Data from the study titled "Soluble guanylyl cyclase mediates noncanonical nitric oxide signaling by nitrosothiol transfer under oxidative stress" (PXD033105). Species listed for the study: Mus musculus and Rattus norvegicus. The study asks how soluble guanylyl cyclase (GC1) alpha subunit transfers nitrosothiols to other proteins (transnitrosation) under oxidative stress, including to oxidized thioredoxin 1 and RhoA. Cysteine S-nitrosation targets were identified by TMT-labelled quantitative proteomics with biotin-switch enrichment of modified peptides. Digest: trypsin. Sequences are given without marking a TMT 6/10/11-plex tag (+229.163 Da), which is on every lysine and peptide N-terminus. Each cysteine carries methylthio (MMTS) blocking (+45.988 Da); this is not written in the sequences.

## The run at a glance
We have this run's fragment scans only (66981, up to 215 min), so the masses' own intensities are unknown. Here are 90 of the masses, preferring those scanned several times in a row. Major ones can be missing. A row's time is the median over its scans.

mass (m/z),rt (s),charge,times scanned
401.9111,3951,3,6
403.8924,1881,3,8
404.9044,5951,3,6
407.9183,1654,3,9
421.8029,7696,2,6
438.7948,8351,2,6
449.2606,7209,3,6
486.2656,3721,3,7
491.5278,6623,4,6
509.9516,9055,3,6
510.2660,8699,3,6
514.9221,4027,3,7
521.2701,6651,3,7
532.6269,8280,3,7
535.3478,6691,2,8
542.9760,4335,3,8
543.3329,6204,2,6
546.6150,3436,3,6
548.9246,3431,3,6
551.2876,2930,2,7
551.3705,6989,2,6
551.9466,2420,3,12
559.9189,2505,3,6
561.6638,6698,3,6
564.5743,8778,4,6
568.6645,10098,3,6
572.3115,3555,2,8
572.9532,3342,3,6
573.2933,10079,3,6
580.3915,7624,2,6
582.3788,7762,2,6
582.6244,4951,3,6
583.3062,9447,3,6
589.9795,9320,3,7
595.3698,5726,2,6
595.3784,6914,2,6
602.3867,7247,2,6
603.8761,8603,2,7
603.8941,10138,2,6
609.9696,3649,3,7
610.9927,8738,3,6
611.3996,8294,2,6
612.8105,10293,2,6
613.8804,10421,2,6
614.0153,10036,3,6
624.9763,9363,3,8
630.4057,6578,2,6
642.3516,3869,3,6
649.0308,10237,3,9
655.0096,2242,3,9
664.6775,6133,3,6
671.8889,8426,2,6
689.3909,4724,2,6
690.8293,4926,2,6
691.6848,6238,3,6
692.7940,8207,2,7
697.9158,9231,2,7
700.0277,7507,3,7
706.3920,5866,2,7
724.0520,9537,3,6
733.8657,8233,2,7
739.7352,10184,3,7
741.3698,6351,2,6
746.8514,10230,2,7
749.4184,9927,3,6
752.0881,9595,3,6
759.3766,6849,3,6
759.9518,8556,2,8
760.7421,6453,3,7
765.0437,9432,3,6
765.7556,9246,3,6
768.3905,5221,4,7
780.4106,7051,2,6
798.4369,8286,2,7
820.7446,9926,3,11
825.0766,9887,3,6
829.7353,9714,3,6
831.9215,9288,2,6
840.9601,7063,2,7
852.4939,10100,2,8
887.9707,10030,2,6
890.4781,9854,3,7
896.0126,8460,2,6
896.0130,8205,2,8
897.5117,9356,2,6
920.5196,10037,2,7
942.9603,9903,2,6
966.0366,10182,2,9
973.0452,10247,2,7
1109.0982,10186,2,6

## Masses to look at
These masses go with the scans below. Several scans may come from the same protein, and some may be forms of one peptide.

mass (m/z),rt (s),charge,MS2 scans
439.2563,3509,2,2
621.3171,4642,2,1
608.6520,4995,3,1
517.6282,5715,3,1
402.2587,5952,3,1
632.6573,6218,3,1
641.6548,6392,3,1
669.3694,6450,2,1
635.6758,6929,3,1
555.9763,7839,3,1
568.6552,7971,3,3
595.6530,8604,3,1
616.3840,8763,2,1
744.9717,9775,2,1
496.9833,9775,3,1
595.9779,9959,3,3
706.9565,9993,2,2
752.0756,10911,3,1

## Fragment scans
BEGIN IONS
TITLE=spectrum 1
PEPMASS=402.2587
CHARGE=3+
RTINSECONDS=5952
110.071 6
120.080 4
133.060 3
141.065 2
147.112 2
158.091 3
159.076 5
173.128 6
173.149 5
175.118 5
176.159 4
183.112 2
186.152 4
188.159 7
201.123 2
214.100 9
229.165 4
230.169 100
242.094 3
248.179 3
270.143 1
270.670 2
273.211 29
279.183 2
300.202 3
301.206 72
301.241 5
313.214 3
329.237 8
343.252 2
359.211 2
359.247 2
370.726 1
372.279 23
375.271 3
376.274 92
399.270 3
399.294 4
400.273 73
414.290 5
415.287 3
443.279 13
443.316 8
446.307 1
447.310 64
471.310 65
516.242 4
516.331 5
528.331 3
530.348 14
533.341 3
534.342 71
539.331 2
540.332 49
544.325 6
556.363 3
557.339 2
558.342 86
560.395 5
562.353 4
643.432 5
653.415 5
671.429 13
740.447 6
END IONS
Interpreted peaks: 376.27 (y1 +K), 447.31 (y2 +A), 534.34 (y3 +S), 301.21 (b1 +A), 400.27 (b2 +V), 471.31 (b3 +A), 558.34 (b4 +S), 671.43 (b5 +L), 359.25 (y1-NH3), 516.33 (y3-H2O), 540.33 (b4-H2O), 653.42 (b5-H2O), 740.45 (b6-H2O), 273.21 (a1), 372.28 (a2), 443.32 (a3), 530.35 (a4), 643.43 (a5), 141.07 (internal-AS-H2O), 159.08 (internal-AS), 173.13 (internal-SL-CO), 183.11 (internal-SL-H2O), 201.12 (internal-SL), 230.17 (intact tag)
Putative peptide: AVASLSAK, probability 0.99
Source protein: Nucleoprotein TPR (Tpr, F1MA98, Rattus norvegicus)

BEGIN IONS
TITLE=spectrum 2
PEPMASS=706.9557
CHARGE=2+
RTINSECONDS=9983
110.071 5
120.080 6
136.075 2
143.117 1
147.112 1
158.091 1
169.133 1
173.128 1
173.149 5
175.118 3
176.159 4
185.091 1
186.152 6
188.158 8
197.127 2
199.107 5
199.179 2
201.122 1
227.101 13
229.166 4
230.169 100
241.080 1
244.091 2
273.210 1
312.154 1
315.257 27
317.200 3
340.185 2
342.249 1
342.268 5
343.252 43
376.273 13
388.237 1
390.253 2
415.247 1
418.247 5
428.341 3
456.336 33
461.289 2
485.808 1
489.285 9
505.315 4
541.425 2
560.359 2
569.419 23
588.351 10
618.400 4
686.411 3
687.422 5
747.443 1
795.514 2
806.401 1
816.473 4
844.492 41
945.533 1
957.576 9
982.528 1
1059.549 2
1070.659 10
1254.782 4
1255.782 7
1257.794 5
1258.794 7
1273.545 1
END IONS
Interpreted peaks: 376.27 (y1 +K), 505.32 (y2 +Q(deam)), 618.40 (y3 +I), 747.44 (y4 +E), 844.49 (y5 +P), 957.58 (y6 +I), 1070.66 (y7 +I), 343.25 (b1 +I), 456.34 (b2 +I), 569.42 (b3 +I), 795.51 (b5 +PE), 315.26 (a1), 428.34 (a2), 541.43 (a3), 199.11 (internal-PE-CO), 227.10 (internal-PE), 340.19 (internal-IPE), 230.17 (intact tag)
Putative peptide: IIIPEIQ(deam)K, probability 0.99
Source protein: Exportin-2 (Cse1l, Q9ERK4, Mus musculus)

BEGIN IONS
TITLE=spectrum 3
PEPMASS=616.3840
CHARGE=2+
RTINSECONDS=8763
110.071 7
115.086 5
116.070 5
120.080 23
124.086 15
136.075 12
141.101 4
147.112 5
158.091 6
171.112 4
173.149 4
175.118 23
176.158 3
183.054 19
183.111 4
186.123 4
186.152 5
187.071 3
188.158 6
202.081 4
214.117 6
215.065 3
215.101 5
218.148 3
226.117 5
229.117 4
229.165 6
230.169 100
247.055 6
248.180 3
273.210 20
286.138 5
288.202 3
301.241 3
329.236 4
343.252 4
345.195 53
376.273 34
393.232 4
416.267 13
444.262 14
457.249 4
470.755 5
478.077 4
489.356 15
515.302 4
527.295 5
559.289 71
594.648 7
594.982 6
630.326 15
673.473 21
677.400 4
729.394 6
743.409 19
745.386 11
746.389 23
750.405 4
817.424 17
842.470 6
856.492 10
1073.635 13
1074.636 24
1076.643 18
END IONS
Interpreted peaks: 376.27 (y1 +K), 489.36 (y2 +L), 673.47 (y4 +AL), 345.20 (b1 +D), 444.26 (b2 +V), 559.29 (b3 +D), 630.33 (b4 +A), 743.41 (b5 +L), 856.49 (b6 +L), 416.27 (a2), 286.14 (internal-VDA), 230.17 (intact tag)
Putative peptide: DVDALLK, probability 0.99
Source protein: Transcriptional adapter 3 (Tada3, Q4V8F5, Rattus norvegicus)

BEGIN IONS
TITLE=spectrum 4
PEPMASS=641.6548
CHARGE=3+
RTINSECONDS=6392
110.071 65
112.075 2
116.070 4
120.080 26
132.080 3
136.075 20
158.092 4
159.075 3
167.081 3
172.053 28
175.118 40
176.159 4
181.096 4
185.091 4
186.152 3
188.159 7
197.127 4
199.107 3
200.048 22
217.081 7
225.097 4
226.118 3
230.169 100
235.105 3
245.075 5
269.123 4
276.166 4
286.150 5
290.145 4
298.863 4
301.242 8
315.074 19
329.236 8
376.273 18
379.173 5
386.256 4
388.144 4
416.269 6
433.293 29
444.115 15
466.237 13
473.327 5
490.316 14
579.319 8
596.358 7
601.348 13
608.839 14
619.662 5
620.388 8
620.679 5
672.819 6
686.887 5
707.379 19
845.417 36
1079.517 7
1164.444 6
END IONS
Interpreted peaks: 175.12 (y1 +R), 466.24 (y3 +YQ), 579.32 (y4 +L), 707.38 (y5 +Q), 329.24 (b1 +V), 416.27 (b2 +S), 601.35 (b4 +GQ), 845.42 (b6 +ED), 1079.52 (b8 +FS), 672.82 (b10++ +HQ), 158.09 (y1-NH3), 286.15 (y2-NH3), 301.24 (a1), 217.08 (internal-ED-CO), 225.10 (internal-SH), 235.11 (internal-FS), 245.08 (internal-ED), 110.07 (imm H), 120.08 (imm F), 136.08 (imm Y), 230.17 (intact tag)
Putative peptide: VSGQEDFSHQLYQR, probability 0.99
Source protein: Protein angel homolog 1 (Angel1, B2RYM0, Rattus norvegicus)

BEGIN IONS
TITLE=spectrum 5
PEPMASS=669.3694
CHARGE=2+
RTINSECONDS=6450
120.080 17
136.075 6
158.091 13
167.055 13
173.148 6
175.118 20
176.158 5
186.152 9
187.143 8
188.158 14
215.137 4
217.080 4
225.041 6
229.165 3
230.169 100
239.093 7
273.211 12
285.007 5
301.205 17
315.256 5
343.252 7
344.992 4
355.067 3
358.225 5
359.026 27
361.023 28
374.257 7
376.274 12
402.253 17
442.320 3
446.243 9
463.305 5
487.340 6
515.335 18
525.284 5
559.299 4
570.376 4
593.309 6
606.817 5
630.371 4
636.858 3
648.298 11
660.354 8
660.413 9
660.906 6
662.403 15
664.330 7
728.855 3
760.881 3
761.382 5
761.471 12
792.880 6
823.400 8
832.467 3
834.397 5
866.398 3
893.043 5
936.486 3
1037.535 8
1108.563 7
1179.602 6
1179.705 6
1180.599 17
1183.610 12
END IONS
Interpreted peaks: 175.12 (y1 +R), 823.40 (y7), 936.49 (y8 +L), 1037.54 (y9 +T), 301.21 (b1 +A), 402.25 (b2 +T), 515.34 (b3 +L), 662.40 (b4 +F), 761.47 (b5 +V), 158.09 (y1-NH3), 273.21 (a1), 374.26 (a2), 487.34 (a3), 120.08 (imm F), 230.17 (intact tag)
Putative peptide: ATLFVSNNSR, probability 0.99
Source protein: Chronophin (Pdxp, Q8VD52, Rattus norvegicus)

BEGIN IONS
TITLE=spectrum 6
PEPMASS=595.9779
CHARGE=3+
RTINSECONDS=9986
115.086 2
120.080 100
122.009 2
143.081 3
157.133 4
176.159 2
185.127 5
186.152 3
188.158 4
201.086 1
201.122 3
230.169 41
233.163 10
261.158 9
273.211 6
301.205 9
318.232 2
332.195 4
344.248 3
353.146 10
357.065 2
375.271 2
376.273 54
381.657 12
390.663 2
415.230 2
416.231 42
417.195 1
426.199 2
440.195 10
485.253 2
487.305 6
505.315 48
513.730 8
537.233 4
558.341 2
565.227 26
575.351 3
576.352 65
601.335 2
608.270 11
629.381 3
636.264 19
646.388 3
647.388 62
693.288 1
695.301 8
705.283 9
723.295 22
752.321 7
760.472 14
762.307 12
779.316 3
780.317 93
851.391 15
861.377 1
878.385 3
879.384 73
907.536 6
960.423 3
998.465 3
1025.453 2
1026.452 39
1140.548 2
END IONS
Interpreted peaks: 376.27 (y1 +K), 505.32 (y2 +E), 576.35 (y3 +A), 647.39 (y4 +A), 760.47 (y5 +L), 907.54 (y6 +F), 301.21 (b1 +A), 416.23 (b2 +D), 565.23 (b3 +C), 636.26 (b4 +A), 723.30 (b5 +S), 780.32 (b6 +G), 879.38 (b7 +V), 1026.45 (b8 +F), 487.31 (y2-H2O), 558.34 (y3-H2O), 629.38 (y4-H2O), 705.28 (b5-H2O), 762.31 (b6-H2O), 861.38 (b7-H2O), 273.21 (a1), 537.23 (a3), 608.27 (a4), 695.30 (a5), 752.32 (a6), 851.39 (a7), 115.09 (internal-AA-CO), 143.08 (internal-AA), 157.13 (internal-LA-CO), 185.13 (internal-LA), 201.09 (internal-AE), 233.16 (internal-FL-CO), 261.16 (internal-FL), 332.20 (internal-FLA), 120.08 (imm F), 230.17 (intact tag)
Putative peptide: ADCASGVFLAAEK, probability 0.99
Source protein: AP-1 complex subunit gamma (Ap1g1, A0A8I5Y697, Rattus norvegicus)

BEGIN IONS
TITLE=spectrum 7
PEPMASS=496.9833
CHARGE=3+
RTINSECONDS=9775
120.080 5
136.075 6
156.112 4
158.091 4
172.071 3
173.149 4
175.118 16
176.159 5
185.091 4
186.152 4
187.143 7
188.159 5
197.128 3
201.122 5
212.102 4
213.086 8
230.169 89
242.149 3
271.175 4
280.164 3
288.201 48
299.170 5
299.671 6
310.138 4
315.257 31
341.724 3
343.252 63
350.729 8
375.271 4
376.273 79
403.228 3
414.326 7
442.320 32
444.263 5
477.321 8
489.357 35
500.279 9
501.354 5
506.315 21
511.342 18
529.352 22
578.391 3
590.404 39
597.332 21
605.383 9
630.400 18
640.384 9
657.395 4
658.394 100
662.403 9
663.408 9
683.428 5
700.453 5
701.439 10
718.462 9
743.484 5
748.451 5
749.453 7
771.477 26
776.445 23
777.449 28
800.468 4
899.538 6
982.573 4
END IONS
Interpreted peaks: 376.27 (y1 +K), 489.36 (y2 +L), 590.40 (y3 +T), 718.46 (y4 +Q), 343.25 (b1 +L), 442.32 (b2 +V), 529.35 (b3 +S), 658.39 (b4 +E), 771.48 (b5 +I), 899.54 (b6 +Q), 700.45 (y4-H2O), 701.44 (y4-NH3), 350.73 (y4-H2O++), 511.34 (b3-H2O), 640.38 (b4-H2O), 982.57 (b7-H2O), 315.26 (a1), 414.33 (a2), 501.35 (a3), 630.40 (a4), 743.48 (a5), 242.15 (internal-IQ), 230.17 (intact tag)
Putative peptide: LVSEIQTLK, probability 0.99
Source protein: Tax1-binding protein 1 homolog (Tax1bp1, Q66HA4, Rattus norvegicus)

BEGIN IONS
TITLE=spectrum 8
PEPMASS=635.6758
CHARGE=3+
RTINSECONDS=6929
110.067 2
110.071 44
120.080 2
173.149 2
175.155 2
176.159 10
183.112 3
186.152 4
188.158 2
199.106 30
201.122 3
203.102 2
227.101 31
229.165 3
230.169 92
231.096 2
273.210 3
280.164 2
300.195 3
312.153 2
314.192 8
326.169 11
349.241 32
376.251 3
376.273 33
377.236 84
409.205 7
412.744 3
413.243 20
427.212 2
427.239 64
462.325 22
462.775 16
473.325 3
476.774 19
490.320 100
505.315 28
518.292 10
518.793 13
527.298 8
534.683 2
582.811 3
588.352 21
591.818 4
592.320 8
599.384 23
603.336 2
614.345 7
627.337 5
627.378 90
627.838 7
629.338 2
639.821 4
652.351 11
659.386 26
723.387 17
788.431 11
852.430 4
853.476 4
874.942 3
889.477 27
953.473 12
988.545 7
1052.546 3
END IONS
Interpreted peaks: 376.27 (y1 +K), 505.32 (y2 +E), 652.35 (y3 +M(ox)), 723.39 (y4 +A), 852.43 (y5 +E), 953.47 (y6 +T), 1052.55 (y7 +V), 639.82 (y9++ +PE), 377.24 (b1 +F), 490.32 (b2 +L), 627.38 (b3 +H), 314.19 (b3++), 853.48 (b5 +PE), 427.24 (b5++), 476.77 (b6++ +V), 527.30 (b7++ +T), 591.82 (b8++ +E), 627.34 (b9++ +A), 588.35 (y3-CH4SO), 659.39 (y4-CH4SO), 788.43 (y5-CH4SO), 889.48 (y6-CH4SO), 988.55 (y7-CH4SO), 518.29 (b7-H2O++), 582.81 (b8-H2O++), 349.24 (a1), 462.33 (a2), 599.38 (a3), 614.35 (precursor-CH4SO+++), 183.11 (internal-VT-H2O), 199.11 (internal-PE-CO), 201.12 (internal-VT), 203.10 (internal-TE-CO), 227.10 (internal-PE), 231.10 (internal-TE), 326.17 (internal-PEV), 110.07 (imm H), 120.08 (imm F), 230.17 (intact tag), 627.84 (b9++ 13C)
Putative peptide: FLHPEVTEAM(ox)EK, probability 0.99
Source protein: Ubiquitin-like protein 4A (Ubl4a, B2GV38, Rattus norvegicus)

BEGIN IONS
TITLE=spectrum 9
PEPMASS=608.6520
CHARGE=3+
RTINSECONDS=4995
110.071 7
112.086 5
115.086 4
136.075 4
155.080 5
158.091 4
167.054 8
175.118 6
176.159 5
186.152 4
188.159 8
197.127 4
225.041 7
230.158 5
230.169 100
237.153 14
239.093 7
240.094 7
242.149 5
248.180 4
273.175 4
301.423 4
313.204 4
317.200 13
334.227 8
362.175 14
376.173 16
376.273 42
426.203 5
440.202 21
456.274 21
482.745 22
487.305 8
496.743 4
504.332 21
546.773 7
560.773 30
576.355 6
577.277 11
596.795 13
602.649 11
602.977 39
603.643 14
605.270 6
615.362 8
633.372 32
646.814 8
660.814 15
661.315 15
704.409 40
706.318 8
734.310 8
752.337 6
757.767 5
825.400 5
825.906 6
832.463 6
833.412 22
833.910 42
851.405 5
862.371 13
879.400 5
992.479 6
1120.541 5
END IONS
Interpreted peaks: 376.27 (y1 +K), 504.33 (y2 +Q), 633.37 (y3 +E), 704.41 (y4 +A), 832.46 (y5 +Q), 317.20 (b1 +S), 237.15 (b2++ +R), 376.17 (b4++ +CE), 879.40 (b5 +Q), 440.20 (b5++), 992.48 (b6 +L), 496.74 (b6++), 1120.54 (b7 +Q), 560.77 (b7++), 660.81 (b9++ +AE), 487.31 (y2-NH3), 615.36 (y3-H2O), 456.27 (b2-NH3), 605.27 (b3-NH3), 734.31 (b4-NH3), 862.37 (b5-NH3), 851.41 (a5), 602.65 (precursor-H2O+++), 602.98 (precursor-NH3+++), 242.15 (internal-QL), 112.09 (imm R-NH3), 230.17 (intact tag), 661.32 (b9++ 13C)
Putative peptide: SRCEQLQAEQK, probability 0.99
Source protein: Tax1-binding protein 1 homolog (Tax1bp1, Q66HA4, Rattus norvegicus)

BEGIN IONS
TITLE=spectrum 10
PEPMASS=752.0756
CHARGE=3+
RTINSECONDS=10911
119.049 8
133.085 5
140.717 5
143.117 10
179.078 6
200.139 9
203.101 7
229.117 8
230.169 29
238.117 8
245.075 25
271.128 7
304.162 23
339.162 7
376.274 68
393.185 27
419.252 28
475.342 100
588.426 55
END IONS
Interpreted peaks: nothing assigned
Putative peptide: unknown

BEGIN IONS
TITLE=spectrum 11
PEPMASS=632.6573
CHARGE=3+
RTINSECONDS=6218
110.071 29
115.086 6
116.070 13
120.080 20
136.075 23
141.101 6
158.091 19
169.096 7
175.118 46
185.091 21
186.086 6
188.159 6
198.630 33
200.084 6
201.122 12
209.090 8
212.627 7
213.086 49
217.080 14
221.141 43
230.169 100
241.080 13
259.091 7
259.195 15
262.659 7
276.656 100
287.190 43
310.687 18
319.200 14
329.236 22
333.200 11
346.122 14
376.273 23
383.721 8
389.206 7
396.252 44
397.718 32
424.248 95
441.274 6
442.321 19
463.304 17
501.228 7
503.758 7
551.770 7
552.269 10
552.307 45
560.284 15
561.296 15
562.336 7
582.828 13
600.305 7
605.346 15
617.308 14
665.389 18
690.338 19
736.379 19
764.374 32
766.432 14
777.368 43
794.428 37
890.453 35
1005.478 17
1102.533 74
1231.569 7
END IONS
Interpreted peaks: 175.12 (y1 +R), 561.30 (y5), 690.34 (y6 +E), 777.37 (y7 +S), 890.45 (y8 +L), 1005.48 (y9 +D), 1102.53 (y10 +P), 551.77 (y10++), 1231.57 (y11 +E), 287.19 (b1 +G), 424.25 (b2 +H), 212.63 (b2++), 552.31 (b3 +Q), 276.66 (b3++), 665.39 (b4 +L), 333.20 (b4++), 794.43 (b5 +E), 397.72 (b5++), 503.76 (b7++ +PD), 158.09 (y1-NH3), 389.21 (b5-NH3++), 259.20 (a1), 396.25 (a2), 766.43 (a5), 185.09 (internal-PD-CO), 201.12 (internal-LS), 213.09 (internal-PD), 217.08 (internal-SE), 241.08 (internal-EE-H2O), 259.09 (internal-EE), 346.12 (internal-SEE), 110.07 (imm H), 230.17 (intact tag)
Putative peptide: GHQLEPDLSEEVSAR, probability 0.99
Source protein: Sentrin-specific protease 2 (Senp2, Q9EQE1, Rattus norvegicus)

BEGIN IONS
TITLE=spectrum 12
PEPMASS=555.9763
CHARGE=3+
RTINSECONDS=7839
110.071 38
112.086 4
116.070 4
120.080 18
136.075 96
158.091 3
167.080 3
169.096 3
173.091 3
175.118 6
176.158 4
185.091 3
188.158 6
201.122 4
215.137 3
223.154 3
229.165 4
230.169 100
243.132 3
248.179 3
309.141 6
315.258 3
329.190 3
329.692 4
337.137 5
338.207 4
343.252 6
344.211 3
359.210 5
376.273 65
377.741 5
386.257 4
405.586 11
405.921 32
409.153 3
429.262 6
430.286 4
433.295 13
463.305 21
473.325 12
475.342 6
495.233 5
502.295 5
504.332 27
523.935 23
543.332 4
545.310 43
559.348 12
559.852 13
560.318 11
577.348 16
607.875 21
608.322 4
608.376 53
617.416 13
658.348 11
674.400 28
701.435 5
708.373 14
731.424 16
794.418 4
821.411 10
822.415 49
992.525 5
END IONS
Interpreted peaks: 376.27 (y1 +K), 463.31 (y2 +S), 577.35 (y3 +N), 674.40 (y4 +P), 731.42 (y5 +G), 343.25 (b1 +L), 430.29 (b2 +S), 545.31 (b3 +D), 708.37 (b4 +Y), 822.42 (b5 +N), 992.53 (b7 +IG), 223.15 (y2-H2O++), 560.32 (y3-NH3), 329.19 (y4-NH3++), 315.26 (a1), 794.42 (a5), 136.08 (imm Y), 230.17 (intact tag)
Putative peptide: LSDYNIGPNSK, probability 0.99
Source protein: Ubiquitin-like protein 4A (Ubl4a, B2GV38, Rattus norvegicus)

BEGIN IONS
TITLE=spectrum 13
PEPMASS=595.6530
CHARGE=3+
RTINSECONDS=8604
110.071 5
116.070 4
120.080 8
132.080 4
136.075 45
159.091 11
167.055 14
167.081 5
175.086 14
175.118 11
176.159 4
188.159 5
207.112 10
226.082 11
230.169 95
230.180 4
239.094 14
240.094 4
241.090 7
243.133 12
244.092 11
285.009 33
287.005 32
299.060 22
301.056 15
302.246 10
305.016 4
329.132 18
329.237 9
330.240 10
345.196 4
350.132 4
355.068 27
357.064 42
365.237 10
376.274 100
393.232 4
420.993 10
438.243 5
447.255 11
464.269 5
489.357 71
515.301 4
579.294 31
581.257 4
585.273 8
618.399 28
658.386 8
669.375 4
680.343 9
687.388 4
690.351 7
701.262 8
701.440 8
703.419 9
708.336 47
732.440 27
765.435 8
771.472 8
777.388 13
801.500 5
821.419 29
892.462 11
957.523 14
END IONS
Interpreted peaks: 376.27 (y1 +K), 489.36 (y2 +L), 618.40 (y3 +E), 765.44 (y4 +M(ox)), 393.23 (b1 +Y), 464.27 (b2 +A), 579.29 (b3 +D), 708.34 (b4 +E), 821.42 (b5 +L), 892.46 (b6 +A), 701.44 (y4-CH4SO), 438.24 (y5-H2O++), 365.24 (a1), 680.34 (a4), 136.08 (imm Y), 230.17 (intact tag)
Putative peptide: YADELAQM(ox)ELK, probability 0.99
Source protein: Tax1-binding protein 1 homolog (Tax1bp1, Q66HA4, Rattus norvegicus)

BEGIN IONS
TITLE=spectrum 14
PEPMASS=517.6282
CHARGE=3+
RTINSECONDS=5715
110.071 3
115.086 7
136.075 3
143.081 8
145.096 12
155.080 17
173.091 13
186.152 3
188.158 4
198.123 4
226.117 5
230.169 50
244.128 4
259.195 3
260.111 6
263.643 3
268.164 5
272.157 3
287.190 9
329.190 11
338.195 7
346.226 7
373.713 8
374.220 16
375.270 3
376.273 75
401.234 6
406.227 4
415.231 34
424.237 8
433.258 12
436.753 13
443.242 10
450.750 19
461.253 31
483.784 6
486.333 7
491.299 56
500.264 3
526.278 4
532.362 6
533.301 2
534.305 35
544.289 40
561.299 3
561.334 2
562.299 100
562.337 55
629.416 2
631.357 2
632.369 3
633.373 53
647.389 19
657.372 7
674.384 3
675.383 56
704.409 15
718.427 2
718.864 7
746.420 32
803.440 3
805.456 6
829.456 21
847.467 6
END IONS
Interpreted peaks: 376.27 (y1 +K), 491.30 (y2 +D), 562.34 (y3 +A), 633.37 (y4 +A), 704.41 (y5 +A), 805.46 (y6 +T), 287.19 (b1 +G), 374.22 (b2 +S), 461.25 (b3 +S), 562.30 (b4 +T), 675.38 (b5 +I), 746.42 (b6 +A), 847.47 (b7 +T), 443.24 (b3-H2O), 544.29 (b4-H2O), 657.37 (b5-H2O), 829.46 (b7-H2O), 259.20 (a1), 346.23 (a2), 433.26 (a3), 534.31 (a4), 647.39 (a5), 718.43 (a6), 115.09 (internal-AA-CO), 143.08 (internal-AA), 145.10 (internal-AT-CO), 155.08 (internal-AT-H2O), 173.09 (internal-AT), 226.12 (internal-ATA-H2O), 244.13 (internal-ATA), 230.17 (intact tag)
Putative peptide: GSSTIATAAADK, probability 0.99
Source protein: Exportin-2 (Cse1l, Q9ERK4, Mus musculus)

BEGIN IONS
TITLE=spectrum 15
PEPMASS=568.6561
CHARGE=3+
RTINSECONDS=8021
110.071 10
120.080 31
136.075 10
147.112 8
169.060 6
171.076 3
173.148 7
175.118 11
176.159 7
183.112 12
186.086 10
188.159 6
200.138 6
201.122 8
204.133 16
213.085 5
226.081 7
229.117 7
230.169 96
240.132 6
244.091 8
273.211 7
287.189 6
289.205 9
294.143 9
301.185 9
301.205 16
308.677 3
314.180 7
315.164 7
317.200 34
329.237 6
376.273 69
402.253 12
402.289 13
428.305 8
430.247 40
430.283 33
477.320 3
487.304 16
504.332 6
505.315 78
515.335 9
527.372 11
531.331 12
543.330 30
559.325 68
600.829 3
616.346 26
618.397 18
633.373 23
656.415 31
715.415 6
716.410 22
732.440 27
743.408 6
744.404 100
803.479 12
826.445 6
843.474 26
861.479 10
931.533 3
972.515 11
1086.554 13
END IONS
Interpreted peaks: 376.27 (y1 +K), 505.32 (y2 +Q(deam)), 618.40 (y3 +L), 732.44 (y4 +N), 861.48 (y5 +E), 317.20 (b1 +S), 430.28 (b2 +L), 559.33 (b3 +E), 616.35 (b4 +G), 744.40 (b5 +Q), 843.47 (b6 +V), 972.52 (b7 +E), 1086.55 (b8 +N), 487.30 (y2-H2O), 715.42 (y4-NH3), 826.45 (b6-NH3), 289.21 (a1), 402.29 (a2), 531.33 (a3), 716.41 (a5), 186.09 (internal-GQ), 201.12 (internal-VE-CO), 226.08 (internal-EN-H2O), 229.12 (internal-VE), 244.09 (internal-EN), 230.17 (intact tag)
Putative peptide: SLEGQVENLQ(deam)K, probability 0.99
Source protein: Nucleoprotein TPR (Tpr, F1MA98, Rattus norvegicus)

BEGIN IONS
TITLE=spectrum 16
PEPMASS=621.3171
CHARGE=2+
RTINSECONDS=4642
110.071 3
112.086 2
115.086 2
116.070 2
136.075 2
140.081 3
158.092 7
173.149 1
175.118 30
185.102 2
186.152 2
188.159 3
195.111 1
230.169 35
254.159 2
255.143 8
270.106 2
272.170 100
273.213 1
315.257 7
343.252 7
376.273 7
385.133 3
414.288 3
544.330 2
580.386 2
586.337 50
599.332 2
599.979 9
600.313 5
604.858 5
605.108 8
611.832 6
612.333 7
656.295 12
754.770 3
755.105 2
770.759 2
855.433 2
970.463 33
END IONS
Interpreted peaks: 175.12 (y1 +R), 272.17 (y2 +P), 656.30 (y6), 343.25 (b1 +L), 414.29 (b2 +A), 586.34 (b4 +GD), 855.43 (b7 +PGD), 970.46 (b8 +D), 158.09 (y1-NH3), 254.16 (y2-H2O), 255.14 (y2-NH3), 315.26 (a1), 270.11 (internal-GDP), 385.13 (internal-DPGD), 112.09 (imm R-NH3), 230.17 (intact tag)
Putative peptide: LAGDPGDDPR, probability 0.99
Source protein: Chronophin (Pdxp, Q8VD52, Rattus norvegicus)

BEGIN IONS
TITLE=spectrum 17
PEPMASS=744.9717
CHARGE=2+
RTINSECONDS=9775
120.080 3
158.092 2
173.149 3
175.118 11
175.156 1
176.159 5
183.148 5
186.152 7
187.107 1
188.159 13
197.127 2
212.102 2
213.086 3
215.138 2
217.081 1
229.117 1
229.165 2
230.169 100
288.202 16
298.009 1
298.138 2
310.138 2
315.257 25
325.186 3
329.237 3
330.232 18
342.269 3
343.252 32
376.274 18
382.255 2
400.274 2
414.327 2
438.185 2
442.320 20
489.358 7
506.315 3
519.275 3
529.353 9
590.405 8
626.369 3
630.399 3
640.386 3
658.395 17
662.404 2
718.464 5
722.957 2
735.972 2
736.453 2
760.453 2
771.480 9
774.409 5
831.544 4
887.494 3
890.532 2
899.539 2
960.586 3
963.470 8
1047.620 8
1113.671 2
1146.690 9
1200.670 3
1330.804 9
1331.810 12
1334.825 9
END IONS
The same neutral mass as scan 7, at another charge and at about the same time. Shared peaks include scan 7's b3, b4, b5, b6, y1, y2, y3 and y4.
Interpreted peaks: 376.27 (y1 +K), 489.36 (y2 +L), 590.41 (y3 +T), 718.46 (y4 +Q), 831.54 (y5 +I), 960.59 (y6 +E), 1047.62 (y7 +S), 1146.69 (y8 +V), 343.25 (b1 +L), 442.32 (b2 +V), 529.35 (b3 +S), 658.40 (b4 +E), 771.48 (b5 +I), 899.54 (b6 +Q), 1113.67 (b8 +TL), 640.39 (b4-H2O), 315.26 (a1), 414.33 (a2), 630.40 (a4), 735.97 (precursor-H2O++), 736.45 (precursor-NH3++), 230.17 (intact tag)
Putative peptide: LVSEIQTLK, probability 0.99
Source protein: Tax1-binding protein 1 homolog (Tax1bp1, Q66HA4, Rattus norvegicus)

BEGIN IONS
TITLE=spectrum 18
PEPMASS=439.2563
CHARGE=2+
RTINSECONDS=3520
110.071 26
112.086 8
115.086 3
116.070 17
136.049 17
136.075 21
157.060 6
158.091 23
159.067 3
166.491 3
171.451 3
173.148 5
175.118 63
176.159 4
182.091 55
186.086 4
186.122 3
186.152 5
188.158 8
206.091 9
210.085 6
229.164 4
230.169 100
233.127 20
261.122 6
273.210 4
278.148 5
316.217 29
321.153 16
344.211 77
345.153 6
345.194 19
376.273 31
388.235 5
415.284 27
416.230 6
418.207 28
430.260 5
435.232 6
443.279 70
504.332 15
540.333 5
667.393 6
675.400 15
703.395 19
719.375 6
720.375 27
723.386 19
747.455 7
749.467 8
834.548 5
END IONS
Interpreted peaks: nothing assigned
Putative peptide: unassigned

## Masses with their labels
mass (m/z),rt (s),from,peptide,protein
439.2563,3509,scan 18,unknown,-
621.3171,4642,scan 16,LAGDPGDDPR,Pdxp
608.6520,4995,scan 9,SRCEQLQAEQK,Tax1bp1
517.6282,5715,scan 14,GSSTIATAAADK,Cse1l
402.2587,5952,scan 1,AVASLSAK,Tpr
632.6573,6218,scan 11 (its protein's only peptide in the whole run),GHQLEPDLSEEVSAR,Senp2 (rests on one peptide)
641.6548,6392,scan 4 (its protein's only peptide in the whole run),VSGQEDFSHQLYQR,Angel1 (rests on one peptide)
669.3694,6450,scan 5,ATLFVSNNSR,Pdxp
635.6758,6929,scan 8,FLHPEVTEAM(ox)EK,Ubl4a
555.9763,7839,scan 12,LSDYNIGPNSK,Ubl4a
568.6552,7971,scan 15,SLEGQVENLQ(deam)K,Tpr
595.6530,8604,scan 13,YADELAQM(ox)ELK,Tax1bp1
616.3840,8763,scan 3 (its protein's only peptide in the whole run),DVDALLK,Tada3 (rests on one peptide)
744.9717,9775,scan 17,LVSEIQTLK,Tax1bp1
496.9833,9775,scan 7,LVSEIQTLK,Tax1bp1
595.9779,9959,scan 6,ADCASGVFLAAEK,Ap1g1
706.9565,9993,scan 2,IIIPEIQ(deam)K,Cse1l
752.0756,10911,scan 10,unknown,-

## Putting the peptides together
- Scans 1 and 15: 2 peptides of Nucleoprotein TPR (Tpr, F1MA98, Rattus norvegicus). These scans cover residues 450-457 and 1491-1501 of its 2360 residues.
- Scans 2 and 14: 2 peptides of Exportin-2 (Cse1l, Q9ERK4, Mus musculus). These scans cover residues 715-726 and 825-832 of its 971 residues.
- Scans 5 and 16: 2 peptides of Chronophin (Pdxp, Q8VD52, Rattus norvegicus). These scans cover residues 53-62 and 129-138 of its 309 residues.
- Scans 7, 9, 13 and 17: 3 peptides of Tax1-binding protein 1 homolog (Tax1bp1, Q66HA4, Rattus norvegicus). These scans cover residues 194-204, 297-305 and 556-566 of its 813 residues.
- Scans 8 and 12: 2 peptides of Ubiquitin-like protein 4A (Ubl4a, B2GV38, Rattus norvegicus). These scans cover residues 56-66 and 142-153 of its 157 residues.